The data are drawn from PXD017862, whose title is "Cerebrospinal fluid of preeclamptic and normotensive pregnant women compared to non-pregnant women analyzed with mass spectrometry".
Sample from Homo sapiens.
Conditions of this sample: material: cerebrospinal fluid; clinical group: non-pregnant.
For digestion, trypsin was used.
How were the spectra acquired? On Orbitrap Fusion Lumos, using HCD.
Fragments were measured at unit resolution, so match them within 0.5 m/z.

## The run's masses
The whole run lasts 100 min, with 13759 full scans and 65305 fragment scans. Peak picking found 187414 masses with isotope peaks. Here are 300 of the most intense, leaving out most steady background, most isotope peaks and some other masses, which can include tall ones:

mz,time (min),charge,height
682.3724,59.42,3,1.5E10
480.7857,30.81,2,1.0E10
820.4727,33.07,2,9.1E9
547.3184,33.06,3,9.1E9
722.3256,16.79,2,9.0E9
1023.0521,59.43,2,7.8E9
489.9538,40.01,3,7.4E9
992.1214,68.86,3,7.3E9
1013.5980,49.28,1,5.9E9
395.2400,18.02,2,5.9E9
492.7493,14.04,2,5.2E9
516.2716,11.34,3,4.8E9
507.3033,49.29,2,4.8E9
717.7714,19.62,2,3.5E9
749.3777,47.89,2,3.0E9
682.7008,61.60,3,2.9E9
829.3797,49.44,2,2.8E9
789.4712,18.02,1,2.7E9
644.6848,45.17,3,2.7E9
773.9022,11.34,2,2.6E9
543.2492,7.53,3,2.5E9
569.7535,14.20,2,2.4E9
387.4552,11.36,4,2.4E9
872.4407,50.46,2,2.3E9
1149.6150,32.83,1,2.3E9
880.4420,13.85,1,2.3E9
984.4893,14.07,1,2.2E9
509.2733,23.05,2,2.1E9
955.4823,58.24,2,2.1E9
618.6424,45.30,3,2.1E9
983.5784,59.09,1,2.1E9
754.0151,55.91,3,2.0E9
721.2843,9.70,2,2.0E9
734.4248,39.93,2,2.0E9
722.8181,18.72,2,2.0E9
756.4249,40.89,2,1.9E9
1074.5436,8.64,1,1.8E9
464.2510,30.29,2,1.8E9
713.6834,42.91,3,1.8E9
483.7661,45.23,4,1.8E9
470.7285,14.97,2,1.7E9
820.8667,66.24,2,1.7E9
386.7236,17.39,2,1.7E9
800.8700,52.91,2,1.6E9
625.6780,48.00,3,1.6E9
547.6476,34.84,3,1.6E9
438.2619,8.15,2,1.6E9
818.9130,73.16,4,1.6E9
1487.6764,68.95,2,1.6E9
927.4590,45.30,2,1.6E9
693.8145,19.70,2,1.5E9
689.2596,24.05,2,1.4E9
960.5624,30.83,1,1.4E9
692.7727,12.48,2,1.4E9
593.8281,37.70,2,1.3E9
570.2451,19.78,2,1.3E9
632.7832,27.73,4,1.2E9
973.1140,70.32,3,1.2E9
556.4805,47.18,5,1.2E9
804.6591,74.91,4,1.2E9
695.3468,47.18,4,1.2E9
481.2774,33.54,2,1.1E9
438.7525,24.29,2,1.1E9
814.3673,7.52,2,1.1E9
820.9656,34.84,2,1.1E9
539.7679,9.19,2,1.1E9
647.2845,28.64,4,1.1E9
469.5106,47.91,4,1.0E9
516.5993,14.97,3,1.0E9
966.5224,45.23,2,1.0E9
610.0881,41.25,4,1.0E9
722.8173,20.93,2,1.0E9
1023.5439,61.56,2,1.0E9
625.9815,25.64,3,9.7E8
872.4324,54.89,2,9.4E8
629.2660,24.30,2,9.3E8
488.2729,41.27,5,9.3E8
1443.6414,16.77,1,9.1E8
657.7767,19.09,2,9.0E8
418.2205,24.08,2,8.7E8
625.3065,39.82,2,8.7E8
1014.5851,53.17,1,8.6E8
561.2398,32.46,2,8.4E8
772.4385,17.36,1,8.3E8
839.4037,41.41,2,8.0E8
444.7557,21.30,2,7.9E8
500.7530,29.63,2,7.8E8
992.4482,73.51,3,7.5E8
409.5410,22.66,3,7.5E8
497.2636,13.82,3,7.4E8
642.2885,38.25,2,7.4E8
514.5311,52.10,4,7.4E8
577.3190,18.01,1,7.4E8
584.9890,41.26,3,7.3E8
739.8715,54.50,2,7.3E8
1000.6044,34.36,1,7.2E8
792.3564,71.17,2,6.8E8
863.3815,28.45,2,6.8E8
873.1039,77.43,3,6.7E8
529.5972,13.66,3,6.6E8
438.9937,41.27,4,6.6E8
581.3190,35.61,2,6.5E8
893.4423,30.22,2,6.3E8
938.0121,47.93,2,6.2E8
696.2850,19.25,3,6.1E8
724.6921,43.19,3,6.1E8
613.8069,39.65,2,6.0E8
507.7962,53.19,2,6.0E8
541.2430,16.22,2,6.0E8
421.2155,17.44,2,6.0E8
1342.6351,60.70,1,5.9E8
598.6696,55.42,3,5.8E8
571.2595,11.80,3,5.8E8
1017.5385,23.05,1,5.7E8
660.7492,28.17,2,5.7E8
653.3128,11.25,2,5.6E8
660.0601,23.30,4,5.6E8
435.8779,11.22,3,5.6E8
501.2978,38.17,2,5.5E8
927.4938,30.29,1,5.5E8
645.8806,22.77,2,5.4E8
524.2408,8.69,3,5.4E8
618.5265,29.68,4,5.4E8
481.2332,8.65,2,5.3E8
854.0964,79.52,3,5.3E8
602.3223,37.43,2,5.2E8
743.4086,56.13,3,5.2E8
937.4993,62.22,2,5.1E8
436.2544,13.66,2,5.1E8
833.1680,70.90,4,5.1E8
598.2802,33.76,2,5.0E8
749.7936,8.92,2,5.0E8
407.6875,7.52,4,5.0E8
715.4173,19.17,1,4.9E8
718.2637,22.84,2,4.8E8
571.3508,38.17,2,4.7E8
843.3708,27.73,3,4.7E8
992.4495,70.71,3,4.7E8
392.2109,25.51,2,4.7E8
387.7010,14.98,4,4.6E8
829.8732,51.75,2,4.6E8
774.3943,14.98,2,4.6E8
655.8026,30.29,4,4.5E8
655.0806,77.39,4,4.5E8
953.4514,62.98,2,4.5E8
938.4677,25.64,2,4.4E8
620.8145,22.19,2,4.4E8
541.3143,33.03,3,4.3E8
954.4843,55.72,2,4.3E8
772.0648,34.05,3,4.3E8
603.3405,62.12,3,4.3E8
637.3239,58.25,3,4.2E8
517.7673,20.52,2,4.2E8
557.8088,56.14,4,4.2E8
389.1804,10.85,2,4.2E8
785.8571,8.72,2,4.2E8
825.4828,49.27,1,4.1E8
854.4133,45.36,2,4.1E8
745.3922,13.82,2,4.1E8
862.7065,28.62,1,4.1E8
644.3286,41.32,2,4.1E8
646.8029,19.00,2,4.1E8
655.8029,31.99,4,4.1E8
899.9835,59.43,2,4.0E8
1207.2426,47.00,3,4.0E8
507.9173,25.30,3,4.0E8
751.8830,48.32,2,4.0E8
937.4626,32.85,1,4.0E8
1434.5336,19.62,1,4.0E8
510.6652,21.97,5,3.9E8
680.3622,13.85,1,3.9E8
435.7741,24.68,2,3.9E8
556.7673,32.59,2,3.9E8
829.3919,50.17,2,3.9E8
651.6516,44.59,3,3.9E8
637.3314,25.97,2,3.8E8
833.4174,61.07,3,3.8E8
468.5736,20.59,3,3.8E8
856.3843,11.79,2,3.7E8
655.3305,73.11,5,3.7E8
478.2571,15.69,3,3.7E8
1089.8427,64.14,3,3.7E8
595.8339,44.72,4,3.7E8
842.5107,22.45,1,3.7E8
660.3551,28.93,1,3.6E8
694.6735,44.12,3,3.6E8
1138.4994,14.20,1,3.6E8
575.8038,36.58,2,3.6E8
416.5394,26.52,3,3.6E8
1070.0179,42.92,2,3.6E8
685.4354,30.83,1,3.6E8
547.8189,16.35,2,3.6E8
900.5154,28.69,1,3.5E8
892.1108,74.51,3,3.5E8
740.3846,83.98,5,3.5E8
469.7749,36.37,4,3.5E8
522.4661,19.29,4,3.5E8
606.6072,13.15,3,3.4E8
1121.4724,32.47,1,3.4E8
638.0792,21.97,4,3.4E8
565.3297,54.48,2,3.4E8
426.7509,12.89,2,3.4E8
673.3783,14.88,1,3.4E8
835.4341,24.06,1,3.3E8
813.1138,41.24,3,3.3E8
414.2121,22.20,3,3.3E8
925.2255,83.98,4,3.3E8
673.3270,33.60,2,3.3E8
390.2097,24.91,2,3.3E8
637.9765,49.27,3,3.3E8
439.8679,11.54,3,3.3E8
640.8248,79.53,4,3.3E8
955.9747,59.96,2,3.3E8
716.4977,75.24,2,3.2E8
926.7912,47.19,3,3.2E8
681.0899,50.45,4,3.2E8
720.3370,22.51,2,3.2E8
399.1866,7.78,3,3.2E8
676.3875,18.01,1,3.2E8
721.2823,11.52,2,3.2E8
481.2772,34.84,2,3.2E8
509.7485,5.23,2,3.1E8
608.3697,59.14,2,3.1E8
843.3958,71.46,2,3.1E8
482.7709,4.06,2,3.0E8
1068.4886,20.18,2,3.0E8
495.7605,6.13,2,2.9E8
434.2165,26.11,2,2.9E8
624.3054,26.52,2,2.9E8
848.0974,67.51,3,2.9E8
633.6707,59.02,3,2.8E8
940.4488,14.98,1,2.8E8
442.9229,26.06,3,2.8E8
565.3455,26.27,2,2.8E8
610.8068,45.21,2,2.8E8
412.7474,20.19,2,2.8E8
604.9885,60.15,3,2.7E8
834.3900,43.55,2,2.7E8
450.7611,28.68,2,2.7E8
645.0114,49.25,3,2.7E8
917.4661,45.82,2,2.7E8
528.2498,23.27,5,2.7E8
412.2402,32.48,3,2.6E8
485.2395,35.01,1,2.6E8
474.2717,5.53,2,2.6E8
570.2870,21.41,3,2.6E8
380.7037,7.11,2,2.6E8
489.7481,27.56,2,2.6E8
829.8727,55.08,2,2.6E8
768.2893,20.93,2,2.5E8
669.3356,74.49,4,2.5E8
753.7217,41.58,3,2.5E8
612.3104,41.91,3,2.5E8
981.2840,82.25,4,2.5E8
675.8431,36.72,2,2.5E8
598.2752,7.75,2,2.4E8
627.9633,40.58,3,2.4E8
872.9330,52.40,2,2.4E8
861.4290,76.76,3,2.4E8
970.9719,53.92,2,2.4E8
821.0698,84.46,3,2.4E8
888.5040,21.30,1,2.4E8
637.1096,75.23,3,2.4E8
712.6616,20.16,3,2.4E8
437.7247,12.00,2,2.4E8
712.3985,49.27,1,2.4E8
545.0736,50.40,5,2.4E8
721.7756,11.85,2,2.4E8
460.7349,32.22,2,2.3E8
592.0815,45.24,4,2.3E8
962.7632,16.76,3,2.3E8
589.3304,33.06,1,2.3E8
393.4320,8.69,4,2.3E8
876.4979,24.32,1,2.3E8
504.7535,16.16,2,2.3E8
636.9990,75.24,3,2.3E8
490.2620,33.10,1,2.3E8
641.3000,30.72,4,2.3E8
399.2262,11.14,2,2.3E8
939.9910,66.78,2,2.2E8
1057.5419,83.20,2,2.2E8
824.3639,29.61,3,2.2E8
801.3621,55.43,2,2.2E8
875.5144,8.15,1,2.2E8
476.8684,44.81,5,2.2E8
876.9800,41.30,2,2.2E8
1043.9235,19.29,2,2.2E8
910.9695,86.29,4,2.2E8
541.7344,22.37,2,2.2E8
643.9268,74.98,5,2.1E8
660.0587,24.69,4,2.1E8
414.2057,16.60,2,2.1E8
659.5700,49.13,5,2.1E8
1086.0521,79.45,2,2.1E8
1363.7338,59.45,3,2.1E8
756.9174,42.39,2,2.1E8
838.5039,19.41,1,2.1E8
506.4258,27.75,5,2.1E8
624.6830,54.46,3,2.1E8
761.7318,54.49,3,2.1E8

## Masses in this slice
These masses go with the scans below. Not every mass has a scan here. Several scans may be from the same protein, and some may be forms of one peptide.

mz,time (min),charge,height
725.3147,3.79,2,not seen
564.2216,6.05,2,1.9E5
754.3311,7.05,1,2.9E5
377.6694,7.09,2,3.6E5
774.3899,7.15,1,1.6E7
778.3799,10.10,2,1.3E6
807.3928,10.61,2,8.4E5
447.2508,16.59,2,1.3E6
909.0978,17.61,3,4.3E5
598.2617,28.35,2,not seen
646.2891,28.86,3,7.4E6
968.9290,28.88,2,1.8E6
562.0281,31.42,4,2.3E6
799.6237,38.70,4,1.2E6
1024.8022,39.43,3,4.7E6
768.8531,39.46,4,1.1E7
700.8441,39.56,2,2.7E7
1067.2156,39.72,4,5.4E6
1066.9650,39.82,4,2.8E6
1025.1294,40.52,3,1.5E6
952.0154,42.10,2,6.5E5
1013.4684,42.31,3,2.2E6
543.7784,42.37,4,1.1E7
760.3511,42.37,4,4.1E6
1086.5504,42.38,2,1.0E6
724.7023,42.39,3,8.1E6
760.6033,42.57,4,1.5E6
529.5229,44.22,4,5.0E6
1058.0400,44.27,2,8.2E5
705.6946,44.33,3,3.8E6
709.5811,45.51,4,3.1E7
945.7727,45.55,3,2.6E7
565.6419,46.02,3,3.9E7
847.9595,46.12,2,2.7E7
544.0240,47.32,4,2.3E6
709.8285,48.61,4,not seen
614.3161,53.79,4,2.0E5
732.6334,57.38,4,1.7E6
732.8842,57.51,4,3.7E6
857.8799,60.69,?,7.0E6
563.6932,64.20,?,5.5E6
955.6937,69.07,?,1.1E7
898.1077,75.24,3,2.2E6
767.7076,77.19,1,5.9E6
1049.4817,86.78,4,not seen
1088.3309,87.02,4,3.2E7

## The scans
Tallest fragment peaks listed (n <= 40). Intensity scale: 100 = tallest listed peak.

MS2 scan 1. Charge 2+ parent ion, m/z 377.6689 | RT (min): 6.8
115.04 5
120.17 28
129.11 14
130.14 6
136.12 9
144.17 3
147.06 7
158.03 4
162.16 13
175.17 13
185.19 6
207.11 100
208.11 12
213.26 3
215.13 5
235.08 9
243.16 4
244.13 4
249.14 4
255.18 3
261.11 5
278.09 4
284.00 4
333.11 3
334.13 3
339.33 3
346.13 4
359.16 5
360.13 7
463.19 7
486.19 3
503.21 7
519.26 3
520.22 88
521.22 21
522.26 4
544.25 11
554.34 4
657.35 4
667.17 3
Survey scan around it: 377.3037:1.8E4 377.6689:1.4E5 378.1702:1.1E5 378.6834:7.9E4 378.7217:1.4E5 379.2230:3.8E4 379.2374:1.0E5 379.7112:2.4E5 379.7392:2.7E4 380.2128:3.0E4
Top hit: SFGGQCR
Confidence: confident, 98%
Lower-ranked matches: none in contention
Peak identities: imm. F at 120.17 | y1-NH3 at 158.03 | y1 at 175.17 | a2 at 207.11 | b2 at 235.08 | y2 at 278.09 | y6++ at 334.13 | y4 at 463.19 | y5-NH3 at 503.21 | y5 at 520.22 | y5 isotope at 521.22

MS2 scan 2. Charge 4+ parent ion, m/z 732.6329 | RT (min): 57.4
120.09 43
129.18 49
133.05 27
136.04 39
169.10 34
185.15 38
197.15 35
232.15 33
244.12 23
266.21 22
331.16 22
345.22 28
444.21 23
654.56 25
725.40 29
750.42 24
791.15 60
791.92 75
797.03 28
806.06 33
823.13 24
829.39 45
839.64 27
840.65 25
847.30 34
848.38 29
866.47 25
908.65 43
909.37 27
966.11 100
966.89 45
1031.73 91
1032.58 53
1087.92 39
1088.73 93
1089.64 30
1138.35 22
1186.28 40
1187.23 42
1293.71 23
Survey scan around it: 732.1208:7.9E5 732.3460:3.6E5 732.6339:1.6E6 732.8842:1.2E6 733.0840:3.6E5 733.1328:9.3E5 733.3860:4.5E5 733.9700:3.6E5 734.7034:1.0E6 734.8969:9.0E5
Top hit: IAC[Carbamidomethyl]VLPVLMDGIQSHPQKPFYTVGEK
Confidence: fairly confident, 90%
Lower-ranked matches: none in contention
Peak identities: imm. F at 120.09 | y1-H2O at 129.18 | imm. Y at 136.04 | b2 at 185.15 | b3 at 345.22 | b4 at 444.21 | b6 at 654.56 | a7 at 725.40 | y13-H2O++ at 750.42 | y21+++ at 791.15 | b8 or b16++ at 866.47 | y16++ at 908.65 | y24-H2O+++ at 909.37 | y17++ at 966.11 | y18++ at 1031.73 | y19++ at 1087.92 | y21++ at 1186.28 | y11 at 1293.71

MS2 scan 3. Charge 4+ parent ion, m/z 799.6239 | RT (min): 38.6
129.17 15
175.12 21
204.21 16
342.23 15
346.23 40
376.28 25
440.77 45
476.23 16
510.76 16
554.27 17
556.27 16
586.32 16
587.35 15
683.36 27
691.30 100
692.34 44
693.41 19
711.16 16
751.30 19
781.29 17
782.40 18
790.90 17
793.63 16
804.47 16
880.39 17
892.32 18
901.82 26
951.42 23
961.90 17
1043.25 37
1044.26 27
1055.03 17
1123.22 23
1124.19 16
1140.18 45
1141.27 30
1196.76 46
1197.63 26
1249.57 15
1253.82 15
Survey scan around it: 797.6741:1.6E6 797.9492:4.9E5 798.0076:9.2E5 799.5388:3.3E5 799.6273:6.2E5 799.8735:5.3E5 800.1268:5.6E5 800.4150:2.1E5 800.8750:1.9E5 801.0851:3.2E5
Top hit: RHQEAQ[Deamidated]EAC[Carbamidomethyl]SSQGLILHGSGMLLPC[Carbamidomethyl]GSDR
Confidence: tentative, 50%
Lower-ranked matches: RHQ[Deamidated]EAQEAC[Carbamidomethyl]SSQGLILHGSGMLLPC[Carbamidomethyl]GSDR [doubtful, 35%]
Peak identities for the leading candidate: a1 at 129.17 | y1 at 175.12 | y6++ at 346.23 | b6++ at 376.28 | b7++ at 440.77 | b8++ at 476.23 | b9++ at 556.27 | y6 at 691.30 | y6 isotope at 692.34 | b6 at 751.30 | y7 at 804.47 | b7 at 880.39 | y17++ at 892.32 | b8 at 951.42 | y20++ at 1043.25 | y21++ at 1123.22 | b21++ at 1140.18 | b22++ at 1196.76 | y12 at 1249.57

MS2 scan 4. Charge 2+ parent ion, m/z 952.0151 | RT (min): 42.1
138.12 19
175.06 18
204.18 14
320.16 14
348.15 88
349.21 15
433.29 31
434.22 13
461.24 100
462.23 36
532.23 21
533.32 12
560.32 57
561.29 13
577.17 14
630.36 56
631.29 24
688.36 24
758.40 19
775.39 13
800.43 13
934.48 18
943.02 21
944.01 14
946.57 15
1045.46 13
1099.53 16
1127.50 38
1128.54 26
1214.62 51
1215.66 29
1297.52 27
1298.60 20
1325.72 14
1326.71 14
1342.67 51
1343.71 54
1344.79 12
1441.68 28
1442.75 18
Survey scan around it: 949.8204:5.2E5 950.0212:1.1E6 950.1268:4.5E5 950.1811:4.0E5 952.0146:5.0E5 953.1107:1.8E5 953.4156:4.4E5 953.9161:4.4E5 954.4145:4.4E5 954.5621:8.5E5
Top hit: IPHLQKGC[Carbamidomethyl]EYVFRVR with an M+1 precursor
Confidence: confident, 99%
Lower-ranked matches: none in contention
Peak identities: y1 at 175.06 | a3 at 320.16 | b3 at 348.15 | a4 at 433.29 | b4 at 461.24 | b4 isotope at 462.23 | b9++ at 532.23 | y4-NH3 at 560.32 | y4 at 577.17 | b8 at 934.48 | b9-H2O at 1045.46 | y8 at 1128.54 | b11 at 1325.72 | b11 isotope at 1326.71 | y11 at 1441.68 | y11 isotope at 1442.75

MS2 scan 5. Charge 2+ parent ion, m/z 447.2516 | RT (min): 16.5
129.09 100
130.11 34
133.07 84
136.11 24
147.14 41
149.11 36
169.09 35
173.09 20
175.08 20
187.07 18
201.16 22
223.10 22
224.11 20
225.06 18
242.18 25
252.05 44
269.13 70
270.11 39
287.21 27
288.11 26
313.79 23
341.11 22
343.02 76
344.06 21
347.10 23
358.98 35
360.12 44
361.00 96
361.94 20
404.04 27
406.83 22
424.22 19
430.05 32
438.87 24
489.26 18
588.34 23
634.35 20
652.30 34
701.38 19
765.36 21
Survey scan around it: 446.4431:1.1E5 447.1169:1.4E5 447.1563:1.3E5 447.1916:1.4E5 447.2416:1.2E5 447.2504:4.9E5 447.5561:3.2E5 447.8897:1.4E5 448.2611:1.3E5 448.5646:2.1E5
Top hit: KLCM[Oxidation]AALK
Confidence: confident, 99%
Lower-ranked matches: none in contention
Peak identities: y1-H2O at 129.09 | y1 at 147.14 | b2 at 242.18 | b6 at 634.35 | y6 at 652.30 | y7 at 765.36

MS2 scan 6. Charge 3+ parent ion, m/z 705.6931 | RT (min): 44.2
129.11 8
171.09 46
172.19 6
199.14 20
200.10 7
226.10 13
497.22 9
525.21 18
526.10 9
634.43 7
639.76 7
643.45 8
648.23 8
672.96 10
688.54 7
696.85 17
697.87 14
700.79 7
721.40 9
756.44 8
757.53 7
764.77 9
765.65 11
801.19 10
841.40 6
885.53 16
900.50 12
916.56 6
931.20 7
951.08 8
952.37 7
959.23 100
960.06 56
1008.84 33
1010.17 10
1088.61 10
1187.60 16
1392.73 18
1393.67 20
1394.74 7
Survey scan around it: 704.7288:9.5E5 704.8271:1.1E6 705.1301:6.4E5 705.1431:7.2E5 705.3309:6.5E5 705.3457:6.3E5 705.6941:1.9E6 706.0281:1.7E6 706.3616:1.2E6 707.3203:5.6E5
Top hit: VVGGCVAHPHSWPWQVSLR
Confidence: fairly confident, 90%
Lower-ranked matches: none in contention
Peak identities: a2 at 171.09 | b2 at 199.14 | b6-H2O at 497.22 | y10++ at 648.23 | y18+++ at 672.96 | y11++ at 696.85 | y12-H2O++ at 756.44 | y12++ at 765.65 | y13++ at 801.19 | y14-H2O++ at 841.40 | y7 at 885.53 | y17++ at 959.23 | y18++ at 1008.84 | y11 at 1392.73 | y11 isotope at 1393.67

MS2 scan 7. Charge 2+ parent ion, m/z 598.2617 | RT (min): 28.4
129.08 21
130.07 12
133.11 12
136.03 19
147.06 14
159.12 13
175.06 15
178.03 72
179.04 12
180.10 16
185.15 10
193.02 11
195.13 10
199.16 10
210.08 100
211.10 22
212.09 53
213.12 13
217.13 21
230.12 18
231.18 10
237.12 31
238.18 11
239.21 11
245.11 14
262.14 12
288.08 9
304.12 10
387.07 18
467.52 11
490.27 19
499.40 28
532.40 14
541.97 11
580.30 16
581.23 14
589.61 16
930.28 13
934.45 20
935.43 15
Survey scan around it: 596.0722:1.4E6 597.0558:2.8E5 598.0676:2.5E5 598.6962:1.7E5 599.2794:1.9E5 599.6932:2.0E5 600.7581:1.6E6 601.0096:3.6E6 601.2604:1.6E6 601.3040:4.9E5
Top hit: FGRNGSDCPDK
Confidence: tentative, 50%
Lower-ranked matches: TEGSENSDLDK with an M+1 precursor [doubtful, 20%]
Peak identities for the leading candidate: y1-H2O at 129.08 | y1 at 147.06 | y2-NH3 at 245.11 | y2 at 262.14 | b5 at 532.40 | precursor-H2O++ at 589.61 | b9 at 934.45 | b9 isotope at 935.43

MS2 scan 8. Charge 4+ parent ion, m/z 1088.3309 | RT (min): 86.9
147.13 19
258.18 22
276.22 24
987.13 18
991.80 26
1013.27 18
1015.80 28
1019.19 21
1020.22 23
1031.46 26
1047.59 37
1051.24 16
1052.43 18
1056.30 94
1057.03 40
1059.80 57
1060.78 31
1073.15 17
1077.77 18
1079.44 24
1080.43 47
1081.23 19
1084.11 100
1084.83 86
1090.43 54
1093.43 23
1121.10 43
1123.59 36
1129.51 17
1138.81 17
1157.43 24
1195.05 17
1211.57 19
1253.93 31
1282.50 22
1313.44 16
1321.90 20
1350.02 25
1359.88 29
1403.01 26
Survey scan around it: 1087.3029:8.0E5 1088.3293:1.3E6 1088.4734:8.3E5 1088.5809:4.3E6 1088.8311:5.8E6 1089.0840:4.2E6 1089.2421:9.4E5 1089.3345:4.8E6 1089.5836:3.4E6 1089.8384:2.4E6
Top hit: not identified

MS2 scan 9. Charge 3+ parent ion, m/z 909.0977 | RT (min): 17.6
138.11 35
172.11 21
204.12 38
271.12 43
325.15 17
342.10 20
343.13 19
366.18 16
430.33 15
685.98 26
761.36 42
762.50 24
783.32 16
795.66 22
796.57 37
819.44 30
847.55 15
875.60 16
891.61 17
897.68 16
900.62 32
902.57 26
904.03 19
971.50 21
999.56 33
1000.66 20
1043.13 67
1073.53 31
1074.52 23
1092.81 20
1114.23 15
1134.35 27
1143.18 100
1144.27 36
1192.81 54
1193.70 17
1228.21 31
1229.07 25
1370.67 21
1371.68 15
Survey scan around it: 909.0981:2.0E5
Top hit: GNVAVTVSGHTCQHWSAQTPHTHNR
Confidence: fairly confident, 90%
Lower-ranked matches: none in contention
Peak identities: b2 at 172.11 | b3 at 271.12 | b4-NH3 at 325.15 | b4 at 342.10 | y6 at 761.36 | y6 isotope at 762.50 | y21+++ at 795.66 | y22+++ at 819.44 | y15++ at 902.57 | y17++ at 999.56 | y18++ at 1043.13 | y19++ at 1092.81 | y20-H2O++ or y20-NH3++ at 1134.35 | y20++ at 1143.18 | y21++ at 1192.81 | y22++ at 1228.21

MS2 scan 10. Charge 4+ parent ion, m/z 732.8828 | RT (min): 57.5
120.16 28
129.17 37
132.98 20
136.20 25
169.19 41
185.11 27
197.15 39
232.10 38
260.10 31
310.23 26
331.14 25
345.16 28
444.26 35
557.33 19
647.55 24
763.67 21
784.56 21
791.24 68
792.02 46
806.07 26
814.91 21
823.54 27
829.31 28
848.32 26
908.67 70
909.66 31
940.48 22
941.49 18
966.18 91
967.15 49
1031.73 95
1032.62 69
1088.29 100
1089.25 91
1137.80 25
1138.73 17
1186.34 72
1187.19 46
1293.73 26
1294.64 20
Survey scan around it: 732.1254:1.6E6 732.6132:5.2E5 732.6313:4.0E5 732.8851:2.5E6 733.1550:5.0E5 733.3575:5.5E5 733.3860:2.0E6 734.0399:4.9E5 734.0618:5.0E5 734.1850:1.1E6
Top hit: IAC[Carbamidomethyl]VLPVLMDGIQSHPQKPFYTVGEK with an M+1 precursor
Confidence: fairly confident, 85%
Lower-ranked matches: none in contention
Peak identities: imm. F at 120.16 | y1-H2O at 129.17 | imm. Y at 136.20 | b2 at 185.11 | b3 at 345.16 | b4 at 444.26 | b5 at 557.33 | y11++ at 647.55 | y21+++ at 791.24 | y14-NH3++ or y14-H2O++ at 814.91 | y14++ at 823.54 | y16++ at 908.67 | y8 at 940.48 | y17++ at 966.18 | y18++ at 1031.73 | y19++ at 1088.29 | y20++ at 1137.80 | y21++ at 1186.34 | y11 at 1293.73 | y11 isotope at 1294.64

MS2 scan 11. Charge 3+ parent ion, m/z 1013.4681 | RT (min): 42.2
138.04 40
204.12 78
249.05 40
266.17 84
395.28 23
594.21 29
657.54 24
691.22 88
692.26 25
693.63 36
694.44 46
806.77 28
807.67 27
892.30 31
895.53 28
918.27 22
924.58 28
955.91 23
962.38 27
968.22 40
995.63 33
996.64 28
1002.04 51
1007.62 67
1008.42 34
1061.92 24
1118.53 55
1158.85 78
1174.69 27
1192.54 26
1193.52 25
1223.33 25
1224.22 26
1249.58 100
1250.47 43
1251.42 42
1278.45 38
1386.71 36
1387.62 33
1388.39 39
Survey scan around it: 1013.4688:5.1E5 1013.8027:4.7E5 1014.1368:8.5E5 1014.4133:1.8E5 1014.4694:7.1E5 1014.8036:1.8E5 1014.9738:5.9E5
Top hit: HQEAQEAC[Carbamidomethyl]SSQGLILHGSGMLLPC[Carbamidomethyl]GSDR
Confidence: confident, 99%
Lower-ranked matches: none in contention
Peak identities: b2-NH3 at 249.05 | b2 at 266.17 | b3 at 395.28 | y5 or b5 at 594.21 | b12++ at 657.54 | y6 at 691.22 | y6 isotope at 692.26 | y15++ at 806.77 | y17++ at 892.30 | b16++ at 895.53 | y18++ at 955.91 | precursor-H2O+++ at 1007.62 | b20++ at 1061.92 | y22++ at 1158.85 | b22++ at 1174.69 | y11 at 1192.54 | b23++ or y23++ at 1223.33 | y12 at 1249.58 | y12 isotope at 1250.47 | y13 at 1386.71 | y13 isotope at 1387.62

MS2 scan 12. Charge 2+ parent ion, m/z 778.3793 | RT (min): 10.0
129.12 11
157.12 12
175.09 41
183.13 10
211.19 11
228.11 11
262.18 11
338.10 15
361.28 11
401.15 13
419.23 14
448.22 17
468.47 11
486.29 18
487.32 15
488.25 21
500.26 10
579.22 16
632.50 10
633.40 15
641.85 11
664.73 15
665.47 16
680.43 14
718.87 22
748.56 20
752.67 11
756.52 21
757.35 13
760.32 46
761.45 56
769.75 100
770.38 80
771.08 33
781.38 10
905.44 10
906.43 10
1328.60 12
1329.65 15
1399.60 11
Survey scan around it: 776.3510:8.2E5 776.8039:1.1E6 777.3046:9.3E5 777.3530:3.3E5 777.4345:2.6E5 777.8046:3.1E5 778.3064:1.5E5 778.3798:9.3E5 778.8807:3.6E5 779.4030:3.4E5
Top hit: RAPWCHTTNSQVR
Confidence: leaning, 70%
Lower-ranked matches: none in contention
Peak identities: a1 at 129.12 | y1-H2O at 157.12 | y1 at 175.09 | b2-NH3 at 211.19 | b2 at 228.11 | b11++ at 641.85 | y11++ at 664.73 | precursor-H2O++ at 769.75 | y11 at 1328.60 | y12 at 1399.60

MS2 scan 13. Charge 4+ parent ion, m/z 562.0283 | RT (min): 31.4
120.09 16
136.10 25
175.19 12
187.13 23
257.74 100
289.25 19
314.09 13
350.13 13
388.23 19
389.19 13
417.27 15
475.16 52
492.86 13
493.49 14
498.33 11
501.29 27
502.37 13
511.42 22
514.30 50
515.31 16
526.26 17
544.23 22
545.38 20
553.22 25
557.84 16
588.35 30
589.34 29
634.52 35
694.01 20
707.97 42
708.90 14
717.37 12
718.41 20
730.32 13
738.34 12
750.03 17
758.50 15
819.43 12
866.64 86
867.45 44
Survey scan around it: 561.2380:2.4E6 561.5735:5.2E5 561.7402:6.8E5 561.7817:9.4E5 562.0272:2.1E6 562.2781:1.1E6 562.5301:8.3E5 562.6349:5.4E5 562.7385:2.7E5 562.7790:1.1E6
Top hit: NPDRELRPWCFTTDPNKR
Confidence: confident, 99%
Lower-ranked matches: none in contention
Peak identities: imm. F at 120.09 | y1 at 175.19 | y4++ at 257.74 | y3 at 417.27 | y4 at 514.30 | y4 isotope at 515.31 | precursor-H2O++++ at 557.84 | y10++ or b10++ at 634.52 | b11++ at 707.97 | y6 at 730.32 | b12++ at 758.50 | b14++ at 866.64

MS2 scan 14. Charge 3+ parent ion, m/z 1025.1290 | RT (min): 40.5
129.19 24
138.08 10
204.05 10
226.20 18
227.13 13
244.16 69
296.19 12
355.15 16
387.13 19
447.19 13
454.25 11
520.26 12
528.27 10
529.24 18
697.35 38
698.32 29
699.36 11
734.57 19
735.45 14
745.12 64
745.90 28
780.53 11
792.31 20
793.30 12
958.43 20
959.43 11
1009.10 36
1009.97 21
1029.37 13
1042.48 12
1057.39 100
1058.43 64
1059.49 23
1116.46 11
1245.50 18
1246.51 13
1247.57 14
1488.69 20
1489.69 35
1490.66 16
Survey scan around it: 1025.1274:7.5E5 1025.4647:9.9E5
Top hit: KLYDYC[Carbamidomethyl]DVPQ[Deamidated]C[Carbamidomethyl]AAPSFDC[Carbamidomethyl]GKPQVEPK
Confidence: leaning, 80%
Lower-ranked matches: none in contention
Peak identities: y2-H2O at 226.20 | y2 at 244.16 | y3-H2O at 355.15 | b3-H2O at 387.13 | y4-H2O at 454.25 | b4 at 520.26 | b8++ at 529.24 | y6 at 697.35 | y13++ at 745.12 | y14++ at 780.53 | b7 at 958.43 | b7 isotope at 959.43 | y18++ at 1009.10 | a8 at 1029.37 | y9 at 1042.48 | b8 at 1057.39 | y13 at 1488.69

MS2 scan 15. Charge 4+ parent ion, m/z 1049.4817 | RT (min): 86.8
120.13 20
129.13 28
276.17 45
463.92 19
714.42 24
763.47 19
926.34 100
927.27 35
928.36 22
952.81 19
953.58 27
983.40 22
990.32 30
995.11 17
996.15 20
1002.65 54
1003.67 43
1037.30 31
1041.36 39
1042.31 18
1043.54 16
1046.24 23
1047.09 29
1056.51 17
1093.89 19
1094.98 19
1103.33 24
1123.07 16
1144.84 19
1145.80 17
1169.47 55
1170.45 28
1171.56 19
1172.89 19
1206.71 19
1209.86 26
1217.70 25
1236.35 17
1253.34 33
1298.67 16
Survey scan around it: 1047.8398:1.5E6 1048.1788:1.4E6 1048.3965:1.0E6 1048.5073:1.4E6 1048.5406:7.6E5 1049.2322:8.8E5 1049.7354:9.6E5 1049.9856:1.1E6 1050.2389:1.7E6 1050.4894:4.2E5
Top hit: KFPSGTFEQVSQLVKEVVSLTEAC[Carbamidomethyl]C[Carbamidomethyl]AEGADPDC[Carbamidomethyl]YDTR with an M+1 precursor
Confidence: fairly confident, 85%
Lower-ranked matches: none in contention
Peak identities: imm. F at 120.13 | y2 or b2 at 276.17 | y7++ at 463.92 | y5 at 714.42 | y7 at 926.34 | y7 isotope at 927.27 | y26+++ or y17++ at 996.15 | b18++ at 1002.65 | b19-H2O++ at 1037.30 | y8 at 1041.36 | y8 isotope at 1042.31 | b19++ at 1046.24 | y10 at 1169.47 | y10 isotope at 1170.45 | b22++ at 1217.70 | b23++ at 1253.34 | y11 at 1298.67

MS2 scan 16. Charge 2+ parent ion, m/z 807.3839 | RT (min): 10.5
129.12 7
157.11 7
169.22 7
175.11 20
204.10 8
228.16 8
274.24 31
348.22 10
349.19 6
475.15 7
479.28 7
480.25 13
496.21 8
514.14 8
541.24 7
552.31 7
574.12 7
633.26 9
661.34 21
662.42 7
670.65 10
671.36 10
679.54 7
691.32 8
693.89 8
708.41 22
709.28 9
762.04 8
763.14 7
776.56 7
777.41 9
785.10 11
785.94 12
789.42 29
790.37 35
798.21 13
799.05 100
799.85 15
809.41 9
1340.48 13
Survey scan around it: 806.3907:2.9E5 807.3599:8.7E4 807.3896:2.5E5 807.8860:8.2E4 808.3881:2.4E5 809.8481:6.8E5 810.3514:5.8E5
Top hit: RAPWC[Carbamidomethyl]HTTNSQ[Deamidated]VR
Confidence: leaning, 70%
Lower-ranked matches: none in contention
Peak identities: a1 at 129.12 | y1-H2O at 157.11 | y1 at 175.11 | b2 at 228.16 | y2 at 274.24 | y9++ at 552.31 | b5 at 671.36 | y11++ at 693.89 | y7-NH3 at 789.42 | b6-H2O at 790.37 | precursor-H2O++ at 798.21 | b11 at 1340.48

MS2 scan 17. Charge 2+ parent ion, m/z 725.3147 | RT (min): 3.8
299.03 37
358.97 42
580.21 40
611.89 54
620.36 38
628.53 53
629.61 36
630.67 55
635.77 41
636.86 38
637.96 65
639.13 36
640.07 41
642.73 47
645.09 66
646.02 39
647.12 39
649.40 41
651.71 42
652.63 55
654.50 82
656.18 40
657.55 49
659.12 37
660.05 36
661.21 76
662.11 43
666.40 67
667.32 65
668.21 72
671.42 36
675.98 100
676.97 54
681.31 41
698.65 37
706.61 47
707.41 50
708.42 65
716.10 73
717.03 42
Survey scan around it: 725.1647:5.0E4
Top hit: not identified

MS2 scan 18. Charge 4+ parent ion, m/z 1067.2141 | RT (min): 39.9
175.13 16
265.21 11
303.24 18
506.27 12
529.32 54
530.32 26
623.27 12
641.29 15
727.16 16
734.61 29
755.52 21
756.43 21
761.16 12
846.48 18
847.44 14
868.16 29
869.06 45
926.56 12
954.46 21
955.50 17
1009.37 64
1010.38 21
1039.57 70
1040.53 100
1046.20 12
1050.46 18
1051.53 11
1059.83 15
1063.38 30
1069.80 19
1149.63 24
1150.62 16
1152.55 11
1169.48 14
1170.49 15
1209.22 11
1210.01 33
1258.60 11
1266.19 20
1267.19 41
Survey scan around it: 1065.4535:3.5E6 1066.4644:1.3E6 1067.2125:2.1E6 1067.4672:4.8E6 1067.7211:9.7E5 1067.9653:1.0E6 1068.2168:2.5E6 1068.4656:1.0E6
Top hit: FSPATHPSEGLEENYC[Carbamidomethyl]RNPDNDPQGPWC[Carbamidomethyl]YTTDPEKR with an M+1 precursor
Confidence: tentative, 60%
Lower-ranked matches: FSPATHPSEGLEENYC[Carbamidomethyl]RNPDNDPQ[Deamidated]GPWC[Carbamidomethyl]YTTDPEKR [doubtful, 10%]; FSPATHPSEGLEENYC[Carbamidomethyl]RNPDN[Deamidated]DPQGPWC[Carbamidomethyl]YTTDPEKR [doubtful, 5%]; FSPATHPSEGLEENYC[Carbamidomethyl]RN[Deamidated]PDNDPQGPWC[Carbamidomethyl]YTTDPEKR [doubtful, 5%]
Peak identities for the leading candidate: y1 at 175.13 | y4++ at 265.21 | y2 at 303.24 | b10++ at 506.27 | y4 at 529.32 | b6-H2O at 623.27 | b6 at 641.29 | y12++ at 755.52 | y7 at 846.48 | y14++ at 868.16 | b9 at 954.46 | y8 at 1009.37 | y8 isotope at 1010.38 | y9-NH3 at 1152.55 | y9 at 1169.48 | b22++ at 1266.19

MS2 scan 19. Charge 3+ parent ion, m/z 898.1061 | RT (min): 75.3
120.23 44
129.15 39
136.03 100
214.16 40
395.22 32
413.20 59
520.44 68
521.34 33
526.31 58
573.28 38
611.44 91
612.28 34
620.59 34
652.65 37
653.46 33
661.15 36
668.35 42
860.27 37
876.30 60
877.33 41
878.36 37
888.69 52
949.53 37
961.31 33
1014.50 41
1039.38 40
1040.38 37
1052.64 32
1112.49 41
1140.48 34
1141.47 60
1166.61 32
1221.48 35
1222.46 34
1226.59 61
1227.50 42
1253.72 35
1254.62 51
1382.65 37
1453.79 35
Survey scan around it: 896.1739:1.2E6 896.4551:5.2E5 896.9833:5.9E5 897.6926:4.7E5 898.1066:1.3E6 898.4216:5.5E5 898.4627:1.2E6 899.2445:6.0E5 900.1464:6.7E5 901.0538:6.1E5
Top hit: NAAGVISKGSESTGPVTC[Carbamidomethyl]RDEYAPPK with an M+1 precursor
Confidence: doubtful, 30%
Lower-ranked matches: none in contention
Peak identities: y1-H2O or b3++ at 129.15 | imm. Y at 136.03 | b5-H2O or y4-NH3 at 395.22 | b5 at 413.20 | b6 at 526.31 | y11++ at 668.35 | b11 at 1014.50 | b22++ or y21++ at 1140.48 | y24++ at 1253.72

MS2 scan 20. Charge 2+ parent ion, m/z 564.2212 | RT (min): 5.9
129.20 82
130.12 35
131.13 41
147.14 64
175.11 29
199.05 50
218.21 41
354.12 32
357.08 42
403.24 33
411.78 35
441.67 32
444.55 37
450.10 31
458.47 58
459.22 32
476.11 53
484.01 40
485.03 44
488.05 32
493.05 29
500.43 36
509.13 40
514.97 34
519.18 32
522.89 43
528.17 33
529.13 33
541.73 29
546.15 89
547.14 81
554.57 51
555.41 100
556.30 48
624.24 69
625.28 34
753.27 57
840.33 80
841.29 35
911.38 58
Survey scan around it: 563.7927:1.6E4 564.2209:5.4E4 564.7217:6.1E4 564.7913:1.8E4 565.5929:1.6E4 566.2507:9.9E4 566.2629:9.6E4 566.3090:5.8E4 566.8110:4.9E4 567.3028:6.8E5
Top hit: ESASEDC[Carbamidomethyl]MAK
Confidence: confident, 99%
Lower-ranked matches: none in contention
Peak identities: y1 at 147.14 | b2-H2O at 199.05 | y2 at 218.21 | y4 at 509.13 | precursor-H2O++ at 555.41 | y5 at 624.24 | y5 isotope at 625.28 | y6 at 753.27 | y7 at 840.33 | y7 isotope at 841.29 | y8 at 911.38

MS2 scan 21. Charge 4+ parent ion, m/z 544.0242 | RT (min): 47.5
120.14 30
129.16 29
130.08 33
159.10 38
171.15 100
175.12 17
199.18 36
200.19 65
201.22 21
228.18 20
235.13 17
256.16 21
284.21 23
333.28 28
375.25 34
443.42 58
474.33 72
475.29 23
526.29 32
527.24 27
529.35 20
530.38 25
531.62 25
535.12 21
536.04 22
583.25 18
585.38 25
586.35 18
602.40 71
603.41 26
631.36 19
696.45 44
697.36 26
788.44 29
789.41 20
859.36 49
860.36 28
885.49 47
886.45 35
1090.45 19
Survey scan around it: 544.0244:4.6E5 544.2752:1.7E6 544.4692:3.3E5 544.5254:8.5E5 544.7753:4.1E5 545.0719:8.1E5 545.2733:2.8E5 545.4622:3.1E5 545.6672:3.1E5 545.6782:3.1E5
Top hit: VVGGC[Carbamidomethyl]VAHPHSWPWQ[Deamidated]VSLR
Confidence: tentative, 55%
Lower-ranked matches: VVGGC[Carbamidomethyl]VAHPHSWPWQVSLR with an M+1 precursor [doubtful, 5%]
Peak identities for the leading candidate: imm. W at 159.10 | a2 at 171.15 | y1 at 175.12 | b2 at 199.18 | a3 at 228.18 | b3 at 256.16 | y3 at 375.25 | y4 at 474.33 | y4 isotope at 475.29 | y5-H2O at 585.38 | y5 at 603.41 | y6 at 789.41 | y7 at 886.45

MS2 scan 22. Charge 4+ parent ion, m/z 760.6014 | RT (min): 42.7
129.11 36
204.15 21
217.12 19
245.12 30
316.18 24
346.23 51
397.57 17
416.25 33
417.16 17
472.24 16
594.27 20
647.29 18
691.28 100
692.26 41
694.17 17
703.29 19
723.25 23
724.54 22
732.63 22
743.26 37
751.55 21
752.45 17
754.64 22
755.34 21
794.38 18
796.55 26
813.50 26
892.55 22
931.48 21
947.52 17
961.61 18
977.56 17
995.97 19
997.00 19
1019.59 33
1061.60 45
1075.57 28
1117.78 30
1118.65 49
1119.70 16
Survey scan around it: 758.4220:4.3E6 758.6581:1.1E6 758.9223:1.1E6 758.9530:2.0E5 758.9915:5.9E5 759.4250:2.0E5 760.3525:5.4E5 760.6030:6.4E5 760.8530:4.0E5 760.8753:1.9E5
Top hit: HQEAQEAC[Carbamidomethyl]SSQGLILHGSGMLLPC[Carbamidomethyl]GSDR with an M+1 precursor
Confidence: leaning, 80%
Lower-ranked matches: none in contention
Peak identities: y6++ at 346.23 | b7++ at 397.57 | y5 or b5 at 594.27 | y6 at 691.28 | y6 isotope at 692.26 | b6 at 723.25 | b7 at 794.38 | b19++ at 995.97 | b20++ at 1061.60

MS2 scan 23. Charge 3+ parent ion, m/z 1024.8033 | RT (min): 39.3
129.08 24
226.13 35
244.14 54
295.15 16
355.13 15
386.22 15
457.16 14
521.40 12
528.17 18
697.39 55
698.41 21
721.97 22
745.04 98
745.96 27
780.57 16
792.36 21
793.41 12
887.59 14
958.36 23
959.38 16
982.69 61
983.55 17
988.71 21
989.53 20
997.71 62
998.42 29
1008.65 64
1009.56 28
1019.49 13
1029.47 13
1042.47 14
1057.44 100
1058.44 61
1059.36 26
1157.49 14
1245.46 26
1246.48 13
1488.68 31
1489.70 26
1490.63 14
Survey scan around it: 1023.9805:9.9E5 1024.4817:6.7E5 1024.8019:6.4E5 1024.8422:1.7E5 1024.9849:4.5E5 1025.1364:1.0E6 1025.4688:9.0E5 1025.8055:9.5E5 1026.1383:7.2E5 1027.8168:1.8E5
Top hit: KLYDYC[Carbamidomethyl]DVPQC[Carbamidomethyl]AAPSFDC[Carbamidomethyl]GKPQVEPK
Confidence: fairly confident, 90%
Lower-ranked matches: none in contention
Peak identities: y1-H2O at 129.08 | y2-H2O at 226.13 | y2 at 244.14 | y3-H2O at 355.13 | y6 at 697.39 | y6 isotope at 698.41 | b11++ at 721.97 | y13++ at 745.04 | y14++ at 780.57 | b7 or b16++ at 958.36 | y18++ at 1008.65 | a8 at 1029.47 | y9 at 1042.47 | b8 at 1057.44 | b8 isotope at 1058.44 | y10 at 1157.49 | y13 at 1488.68 | y13 isotope at 1489.70

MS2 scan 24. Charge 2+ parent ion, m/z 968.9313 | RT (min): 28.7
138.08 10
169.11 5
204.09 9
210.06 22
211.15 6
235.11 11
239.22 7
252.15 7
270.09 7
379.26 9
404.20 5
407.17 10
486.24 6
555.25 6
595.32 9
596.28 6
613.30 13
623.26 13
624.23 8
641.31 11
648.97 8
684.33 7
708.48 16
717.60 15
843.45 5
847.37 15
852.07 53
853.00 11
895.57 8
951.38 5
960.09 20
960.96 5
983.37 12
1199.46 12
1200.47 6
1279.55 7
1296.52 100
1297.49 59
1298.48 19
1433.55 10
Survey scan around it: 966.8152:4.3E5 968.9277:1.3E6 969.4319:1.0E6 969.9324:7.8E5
Top hit: FSPATHPSEGLEENYCR
Confidence: confident, 99%
Lower-ranked matches: none in contention
Peak identities: b2 at 235.11 | b8-H2O++ at 404.20 | b5-H2O at 486.24 | y4 at 555.25 | a6 at 613.30 | b6-H2O at 623.26 | b6 at 641.31 | y11++ at 648.97 | y5 at 684.33 | y12-H2O++ at 708.48 | y12++ at 717.60 | y15++ at 852.07 | y16++ at 895.57 | precursor-H2O++ at 960.09 | y8 at 983.37 | y10 at 1199.46 | y10 isotope at 1200.47 | y11-NH3 at 1279.55 | y11 at 1296.52 | y11 isotope at 1297.49 | y12 at 1433.55

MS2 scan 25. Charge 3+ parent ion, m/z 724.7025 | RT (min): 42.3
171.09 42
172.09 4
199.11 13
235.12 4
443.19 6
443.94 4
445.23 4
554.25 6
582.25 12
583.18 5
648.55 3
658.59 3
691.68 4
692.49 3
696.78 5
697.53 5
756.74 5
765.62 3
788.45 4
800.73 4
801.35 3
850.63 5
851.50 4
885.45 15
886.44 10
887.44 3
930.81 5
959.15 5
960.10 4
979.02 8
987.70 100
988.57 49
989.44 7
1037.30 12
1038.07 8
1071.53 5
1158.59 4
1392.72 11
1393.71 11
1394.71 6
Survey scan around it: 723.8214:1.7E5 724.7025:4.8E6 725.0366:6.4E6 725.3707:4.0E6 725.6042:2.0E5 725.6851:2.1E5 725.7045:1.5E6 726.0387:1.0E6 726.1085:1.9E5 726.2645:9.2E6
Relative to scan 6, this peptide measures about 57.03 Da heavier. The peaks in common include scan 6's b2, y7, y10++, y11, y11++, y12++ and y13++. Shifted by that mass, divided by the ion's charge: that scan's y17++ to 987.70, y18++ to 1037.30.
Top hit: VVGGC[Carbamidomethyl]VAHPHSWPWQVSLR
Confidence: confident, 99%
Lower-ranked matches: none in contention
Peak identities: a2 at 171.09 | b2 at 199.11 | y7++ at 443.19 | a5 at 445.23 | b6-H2O at 554.25 | y10++ at 648.55 | y11++ at 696.78 | y12++ at 765.62 | y6 at 788.45 | y13++ at 800.73 | y14++ at 850.63 | y7 at 885.45 | y7 isotope at 886.44 | y15++ at 930.81 | y16++ at 959.15 | y17++ at 987.70 | y18++ at 1037.30 | y8 at 1071.53 | y9 at 1158.59 | y11 at 1392.72 | y11 isotope at 1393.71

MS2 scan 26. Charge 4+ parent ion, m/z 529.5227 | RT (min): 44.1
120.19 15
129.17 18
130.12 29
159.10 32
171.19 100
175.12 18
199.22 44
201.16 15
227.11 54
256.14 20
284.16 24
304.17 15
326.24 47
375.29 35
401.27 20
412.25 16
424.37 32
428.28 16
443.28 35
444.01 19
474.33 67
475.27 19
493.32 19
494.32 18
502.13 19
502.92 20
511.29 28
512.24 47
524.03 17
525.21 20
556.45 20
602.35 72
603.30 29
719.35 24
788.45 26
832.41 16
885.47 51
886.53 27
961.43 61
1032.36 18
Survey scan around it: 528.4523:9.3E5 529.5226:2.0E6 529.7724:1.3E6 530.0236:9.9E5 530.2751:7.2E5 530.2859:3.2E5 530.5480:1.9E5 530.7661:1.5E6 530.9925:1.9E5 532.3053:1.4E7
Relative to scan 25, the neutral mass is about 57.02 Da lighter. The peaks in common include scan 25's b2, y6 and y7.
Top hit: VVGGCVAHPHSWPWQVSLR
Confidence: fairly confident, 90%
Lower-ranked matches: none in contention
Peak identities: imm. W at 159.10 | a2 at 171.19 | y1 at 175.12 | b2 at 199.22 | b3 at 256.14 | y3 at 375.29 | y7++ or b13+++ at 443.28 | y4 at 474.33 | y4 isotope at 475.27 | precursor-H2O++++ at 525.21 | y5 at 602.35 | y5 isotope at 603.30 | y6 at 788.45 | y7 at 885.47 | y7 isotope at 886.53

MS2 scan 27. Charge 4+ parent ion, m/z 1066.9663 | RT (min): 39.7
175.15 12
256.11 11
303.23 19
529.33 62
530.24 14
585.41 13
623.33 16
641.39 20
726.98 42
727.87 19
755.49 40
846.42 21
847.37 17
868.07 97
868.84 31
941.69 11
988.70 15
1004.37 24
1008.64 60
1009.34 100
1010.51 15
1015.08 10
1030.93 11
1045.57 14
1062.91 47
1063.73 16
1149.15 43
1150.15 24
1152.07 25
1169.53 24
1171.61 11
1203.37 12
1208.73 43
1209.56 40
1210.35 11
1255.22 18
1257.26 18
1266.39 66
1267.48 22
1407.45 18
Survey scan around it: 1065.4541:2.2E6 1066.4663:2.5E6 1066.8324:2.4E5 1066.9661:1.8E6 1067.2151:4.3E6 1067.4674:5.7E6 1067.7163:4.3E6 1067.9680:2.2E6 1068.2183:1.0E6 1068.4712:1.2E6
Top hit: FSPATHPSEGLEENYC[Carbamidomethyl]RNPDNDPQGPWC[Carbamidomethyl]YTTDPEKR
Confidence: fairly confident, 90%
Lower-ranked matches: none in contention
Peak identities: y1 at 175.15 | y2 at 303.23 | y4 at 529.33 | y4 isotope at 530.24 | y9++ at 585.41 | b6-H2O at 623.33 | b6 at 641.39 | y11++ at 726.98 | y12++ at 755.49 | y7 at 846.42 | y14++ at 868.07 | b17++ at 988.70 | y8 at 1009.34 | y8 isotope at 1010.51 | b18++ at 1045.57 | y9 at 1169.53 | b21++ at 1208.73 | b22-H2O++ at 1257.26 | b22++ at 1266.39 | b25++ at 1407.45

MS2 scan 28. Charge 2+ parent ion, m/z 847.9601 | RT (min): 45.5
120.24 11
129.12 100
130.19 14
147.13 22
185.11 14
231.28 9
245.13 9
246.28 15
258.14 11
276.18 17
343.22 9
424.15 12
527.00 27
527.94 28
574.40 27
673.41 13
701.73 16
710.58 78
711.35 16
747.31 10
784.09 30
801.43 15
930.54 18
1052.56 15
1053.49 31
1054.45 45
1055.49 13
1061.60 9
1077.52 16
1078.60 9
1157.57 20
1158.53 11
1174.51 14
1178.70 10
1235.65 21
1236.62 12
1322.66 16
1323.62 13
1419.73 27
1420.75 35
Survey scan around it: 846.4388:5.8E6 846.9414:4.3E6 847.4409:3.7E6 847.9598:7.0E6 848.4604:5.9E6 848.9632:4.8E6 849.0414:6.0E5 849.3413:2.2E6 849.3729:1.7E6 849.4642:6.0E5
Top hit: KFPSGTFEQVSQLVK
Confidence: confident, 99%
Lower-ranked matches: none in contention
Peak identities: imm. F at 120.24 | y1-H2O at 129.12 | y1 at 147.13 | y2 at 246.28 | b2-H2O at 258.14 | b2 at 276.18 | y5 at 574.40 | y6 at 673.41 | y13++ at 710.58 | b7-H2O at 747.31 | y14++ at 784.09 | y7 at 801.43 | y8 at 930.54 | y9 at 1077.52 | y9 isotope at 1078.60 | y10 at 1178.70 | y11 at 1235.65 | y11 isotope at 1236.62 | y12 at 1322.66 | y12 isotope at 1323.62 | y13 at 1419.73

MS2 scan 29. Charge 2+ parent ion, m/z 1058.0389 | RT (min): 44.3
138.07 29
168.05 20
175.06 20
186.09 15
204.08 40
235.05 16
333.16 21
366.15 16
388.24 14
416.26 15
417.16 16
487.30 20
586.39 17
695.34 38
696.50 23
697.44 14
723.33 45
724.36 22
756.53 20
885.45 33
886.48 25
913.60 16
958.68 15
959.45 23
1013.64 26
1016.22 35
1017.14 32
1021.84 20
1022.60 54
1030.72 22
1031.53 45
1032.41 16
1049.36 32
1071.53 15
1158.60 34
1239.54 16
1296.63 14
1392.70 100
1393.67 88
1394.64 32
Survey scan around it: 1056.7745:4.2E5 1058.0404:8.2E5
The same neutral mass as scan 6, in a different charge state and at about the same time. Recurring here: that scan's y7, y11 and y17++.
Top hit: VVGGCVAHPHSWPWQVSLR
Confidence: fairly confident, 90%
Lower-ranked matches: none in contention
Peak identities: y1 at 175.06 | a5 at 388.24 | b5 at 416.26 | a6 at 487.30 | b7 at 586.39 | a8 at 695.34 | b8 at 723.33 | b8 isotope at 724.36 | y12-H2O++ at 756.53 | y7 at 885.45 | y17++ at 959.45 | precursor-H2O++ at 1049.36 | y8 at 1071.53 | y9 at 1158.60 | y11 at 1392.70 | y11 isotope at 1393.67

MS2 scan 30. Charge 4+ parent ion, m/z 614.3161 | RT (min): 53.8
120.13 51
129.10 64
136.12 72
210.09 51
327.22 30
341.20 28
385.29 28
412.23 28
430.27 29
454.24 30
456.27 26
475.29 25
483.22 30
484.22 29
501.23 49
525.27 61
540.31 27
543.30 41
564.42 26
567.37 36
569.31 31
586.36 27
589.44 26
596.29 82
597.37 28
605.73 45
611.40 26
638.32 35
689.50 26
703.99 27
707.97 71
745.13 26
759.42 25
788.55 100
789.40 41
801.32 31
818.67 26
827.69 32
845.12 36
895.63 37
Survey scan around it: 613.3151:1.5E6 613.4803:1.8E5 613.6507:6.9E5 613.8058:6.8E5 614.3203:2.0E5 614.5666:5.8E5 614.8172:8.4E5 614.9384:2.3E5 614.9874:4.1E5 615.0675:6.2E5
Top hit: HLSLLTTLSNRVCSQYAAYGEK
Confidence: fairly confident, 90%
Lower-ranked matches: none in contention
Peak identities: y1-H2O at 129.10 | imm. Y at 136.12 | b5 at 564.42 | y5 at 567.37 | y6 at 638.32 | y13++ at 745.13 | y14++ at 788.55 | y7 at 801.32 | b15-H2O++ at 818.67 | b15++ at 827.69 | y15++ at 845.12 | y16++ at 895.63

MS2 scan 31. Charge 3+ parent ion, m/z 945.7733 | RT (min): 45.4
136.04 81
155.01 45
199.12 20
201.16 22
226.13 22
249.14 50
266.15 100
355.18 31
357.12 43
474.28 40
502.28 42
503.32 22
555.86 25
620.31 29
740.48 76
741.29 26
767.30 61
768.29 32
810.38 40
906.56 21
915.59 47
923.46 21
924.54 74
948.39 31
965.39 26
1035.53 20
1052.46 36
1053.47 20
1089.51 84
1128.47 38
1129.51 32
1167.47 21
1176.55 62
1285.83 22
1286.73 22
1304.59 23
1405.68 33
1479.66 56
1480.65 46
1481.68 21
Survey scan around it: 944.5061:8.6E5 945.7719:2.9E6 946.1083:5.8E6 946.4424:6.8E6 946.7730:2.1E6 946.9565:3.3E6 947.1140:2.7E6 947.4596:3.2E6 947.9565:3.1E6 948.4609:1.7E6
Top hit: HQPQEFPTYVEPTNDEIC[Carbamidomethyl]EAFRK
Confidence: confident, 99%
Lower-ranked matches: none in contention
Peak identities: imm. Y at 136.04 | y3++ at 226.13 | b2 at 266.15 | b9-H2O++ at 555.86 | b5 at 620.31 | y12++ at 740.48 | b6 at 767.30 | b6 isotope at 768.29 | y6 at 810.38 | y7 at 923.46 | b8 at 965.39 | y8 at 1052.46 | y8 isotope at 1053.47 | b9 at 1128.47 | b9 isotope at 1129.51 | y9 at 1167.47 | y21++ at 1285.83 | y12 at 1479.66 | y12 isotope at 1480.65

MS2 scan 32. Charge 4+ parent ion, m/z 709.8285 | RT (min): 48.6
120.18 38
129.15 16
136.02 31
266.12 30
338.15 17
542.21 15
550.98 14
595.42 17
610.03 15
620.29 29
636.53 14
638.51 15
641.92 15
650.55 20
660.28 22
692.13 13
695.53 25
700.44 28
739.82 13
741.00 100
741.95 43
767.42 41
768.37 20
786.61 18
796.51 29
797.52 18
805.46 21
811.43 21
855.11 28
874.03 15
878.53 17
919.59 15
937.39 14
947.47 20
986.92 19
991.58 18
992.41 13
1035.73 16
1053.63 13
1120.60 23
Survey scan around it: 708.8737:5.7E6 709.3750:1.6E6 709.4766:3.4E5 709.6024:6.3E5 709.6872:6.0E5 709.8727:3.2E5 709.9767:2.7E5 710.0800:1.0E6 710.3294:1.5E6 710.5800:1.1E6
Against scan 31, the neutral mass is about 0.99 Da heavier. The peaks in common include that scan's b2, b5 and b6.
Top hit: HQPQEFPTYVEPTN[Deamidated]DEIC[Carbamidomethyl]EAFRK
Confidence: tentative, 50%
Lower-ranked matches: HQPQEFPTYVEPTNDEIC[Carbamidomethyl]EAFR[Deamidated]K [doubtful, 5%]
Peak identities for the leading candidate: imm. F at 120.18 | y1-H2O at 129.15 | imm. Y at 136.02 | b2 at 266.12 | b5 at 620.29 | y10++ at 641.92 | y5 at 650.55 | y18+++ at 739.82 | y12++ at 741.00 | b6 at 767.42 | b6 isotope at 768.37 | y13++ at 805.46 | y14++ at 855.11 | a8 at 937.39 | b8-H2O at 947.47 | y16++ at 986.92 | y17++ at 1035.73

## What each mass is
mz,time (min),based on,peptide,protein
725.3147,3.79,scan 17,unlabelled,-
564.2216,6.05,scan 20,ESASEDC[Carbamidomethyl]MAK,GC
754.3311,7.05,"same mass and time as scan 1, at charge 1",SFGGQCR,C7
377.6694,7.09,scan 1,SFGGQCR,C7
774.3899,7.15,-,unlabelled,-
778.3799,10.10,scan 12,RAPWCHTTNSQVR (uncertain),"PLG, if the peptide is right"
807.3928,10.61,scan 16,RAPWC[Carbamidomethyl]HTTNSQ[Deamidated]VR (uncertain),"PLG, if the peptide is right"
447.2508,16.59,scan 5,KLCM[Oxidation]AALK,GC
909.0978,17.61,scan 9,GNVAVTVSGHTCQHWSAQTPHTHNR,PLG
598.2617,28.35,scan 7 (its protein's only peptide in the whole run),FGRNGSDCPDK (uncertain),"LTF, if the peptide is right (rests on one peptide)"
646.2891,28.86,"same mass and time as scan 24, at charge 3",FSPATHPSEGLEENYCR,PLG
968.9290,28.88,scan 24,FSPATHPSEGLEENYCR,PLG
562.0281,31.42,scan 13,NPDRELRPWCFTTDPNKR,PLG
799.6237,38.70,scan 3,RHQEAQ[Deamidated]EAC[Carbamidomethyl]SSQGLILHGSGMLLPC[Carbamidomethyl]GSDR (site uncertain),APLP1
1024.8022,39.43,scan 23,KLYDYC[Carbamidomethyl]DVPQC[Carbamidomethyl]AAPSFDC[Carbamidomethyl]GKPQVEPK,PLG
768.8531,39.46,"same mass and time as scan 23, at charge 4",KLYDYC[Carbamidomethyl]DVPQC[Carbamidomethyl]AAPSFDC[Carbamidomethyl]GKPQVEPK,PLG
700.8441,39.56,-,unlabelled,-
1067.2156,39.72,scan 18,FSPATHPSEGLEENYC[Carbamidomethyl]RNPDNDPQGPWC[Carbamidomethyl]YTTDPEKR with an M+1 precursor (uncertain),"PLG, if the peptide is right"
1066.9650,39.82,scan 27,FSPATHPSEGLEENYC[Carbamidomethyl]RNPDNDPQGPWC[Carbamidomethyl]YTTDPEKR,PLG
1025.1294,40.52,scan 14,KLYDYC[Carbamidomethyl]DVPQ[Deamidated]C[Carbamidomethyl]AAPSFDC[Carbamidomethyl]GKPQVEPK (uncertain),"PLG, if the peptide is right"
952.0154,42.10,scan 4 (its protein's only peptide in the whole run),IPHLQKGC[Carbamidomethyl]EYVFRVR with an M+1 precursor,TTN (rests on one peptide)
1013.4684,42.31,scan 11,HQEAQEAC[Carbamidomethyl]SSQGLILHGSGMLLPC[Carbamidomethyl]GSDR,APLP1
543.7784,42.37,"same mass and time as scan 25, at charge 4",VVGGC[Carbamidomethyl]VAHPHSWPWQVSLR,PLG
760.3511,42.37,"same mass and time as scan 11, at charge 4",HQEAQEAC[Carbamidomethyl]SSQGLILHGSGMLLPC[Carbamidomethyl]GSDR,APLP1
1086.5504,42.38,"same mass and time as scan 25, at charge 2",VVGGC[Carbamidomethyl]VAHPHSWPWQVSLR,PLG
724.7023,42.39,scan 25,VVGGC[Carbamidomethyl]VAHPHSWPWQVSLR,PLG
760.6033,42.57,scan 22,HQEAQEAC[Carbamidomethyl]SSQGLILHGSGMLLPC[Carbamidomethyl]GSDR with an M+1 precursor (uncertain),"APLP1, if the peptide is right"
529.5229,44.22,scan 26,VVGGCVAHPHSWPWQVSLR,PLG
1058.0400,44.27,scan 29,VVGGCVAHPHSWPWQVSLR,PLG
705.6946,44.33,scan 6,VVGGCVAHPHSWPWQVSLR,PLG
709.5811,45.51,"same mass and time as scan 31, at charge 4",HQPQEFPTYVEPTNDEIC[Carbamidomethyl]EAFRK,GC
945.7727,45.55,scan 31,HQPQEFPTYVEPTNDEIC[Carbamidomethyl]EAFRK,GC
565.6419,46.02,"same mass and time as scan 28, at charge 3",KFPSGTFEQVSQLVK,GC
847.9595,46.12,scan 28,KFPSGTFEQVSQLVK,GC
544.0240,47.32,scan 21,VVGGC[Carbamidomethyl]VAHPHSWPWQ[Deamidated]VSLR (uncertain),"PLG, if the peptide is right"
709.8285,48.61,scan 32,HQPQEFPTYVEPTN[Deamidated]DEIC[Carbamidomethyl]EAFRK (uncertain),"GC, if the peptide is right"
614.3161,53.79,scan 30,HLSLLTTLSNRVCSQYAAYGEK,GC
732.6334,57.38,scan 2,IAC[Carbamidomethyl]VLPVLMDGIQSHPQKPFYTVGEK,C7
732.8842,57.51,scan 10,IAC[Carbamidomethyl]VLPVLMDGIQSHPQKPFYTVGEK with an M+1 precursor,C7
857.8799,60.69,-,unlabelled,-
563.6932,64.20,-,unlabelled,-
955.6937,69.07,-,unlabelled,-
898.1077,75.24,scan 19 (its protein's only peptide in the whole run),NAAGVISKGSESTGPVTC[Carbamidomethyl]RDEYAPPK with an M+1 precursor (only a guess),"TTN, if the peptide is right (rests on one peptide)"
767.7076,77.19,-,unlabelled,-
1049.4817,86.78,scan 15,KFPSGTFEQVSQLVKEVVSLTEAC[Carbamidomethyl]C[Carbamidomethyl]AEGADPDC[Carbamidomethyl]YDTR with an M+1 precursor,GC
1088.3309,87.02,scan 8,unlabelled,-

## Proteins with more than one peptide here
- Scans 1, 2 and 10: 2 peptides of Complement component C7 (C7, P10643). These scans cover residues 160-166 and 629-654 of its 843 residues.
- Scans 3 and 11: 2 peptides of Amyloid beta precursor like protein 1 (APLP1, P51693). These scans cover residues 173-201 of its 650 residues. Scan 22 may belong here too.
- Scans 5, 15, 20, 28, 30 and 31: 6 peptides of Vitamin D-binding protein (GC, P02774). These scans cover residues 51-87, 120-150, 208-229 and 267-276 of its 474 residues. Scan 32 may belong here too.
- Scans 6, 9, 13, 23, 24, 25, 26, 27 and 29: 6 peptides of Plasminogen (PLG, P00747). These scans cover residues 137-172, 236-253, 285-309, 550-575 and 581-599 of its 810 residues. Scans 12, 14, 16, 18 and 21 may belong here too.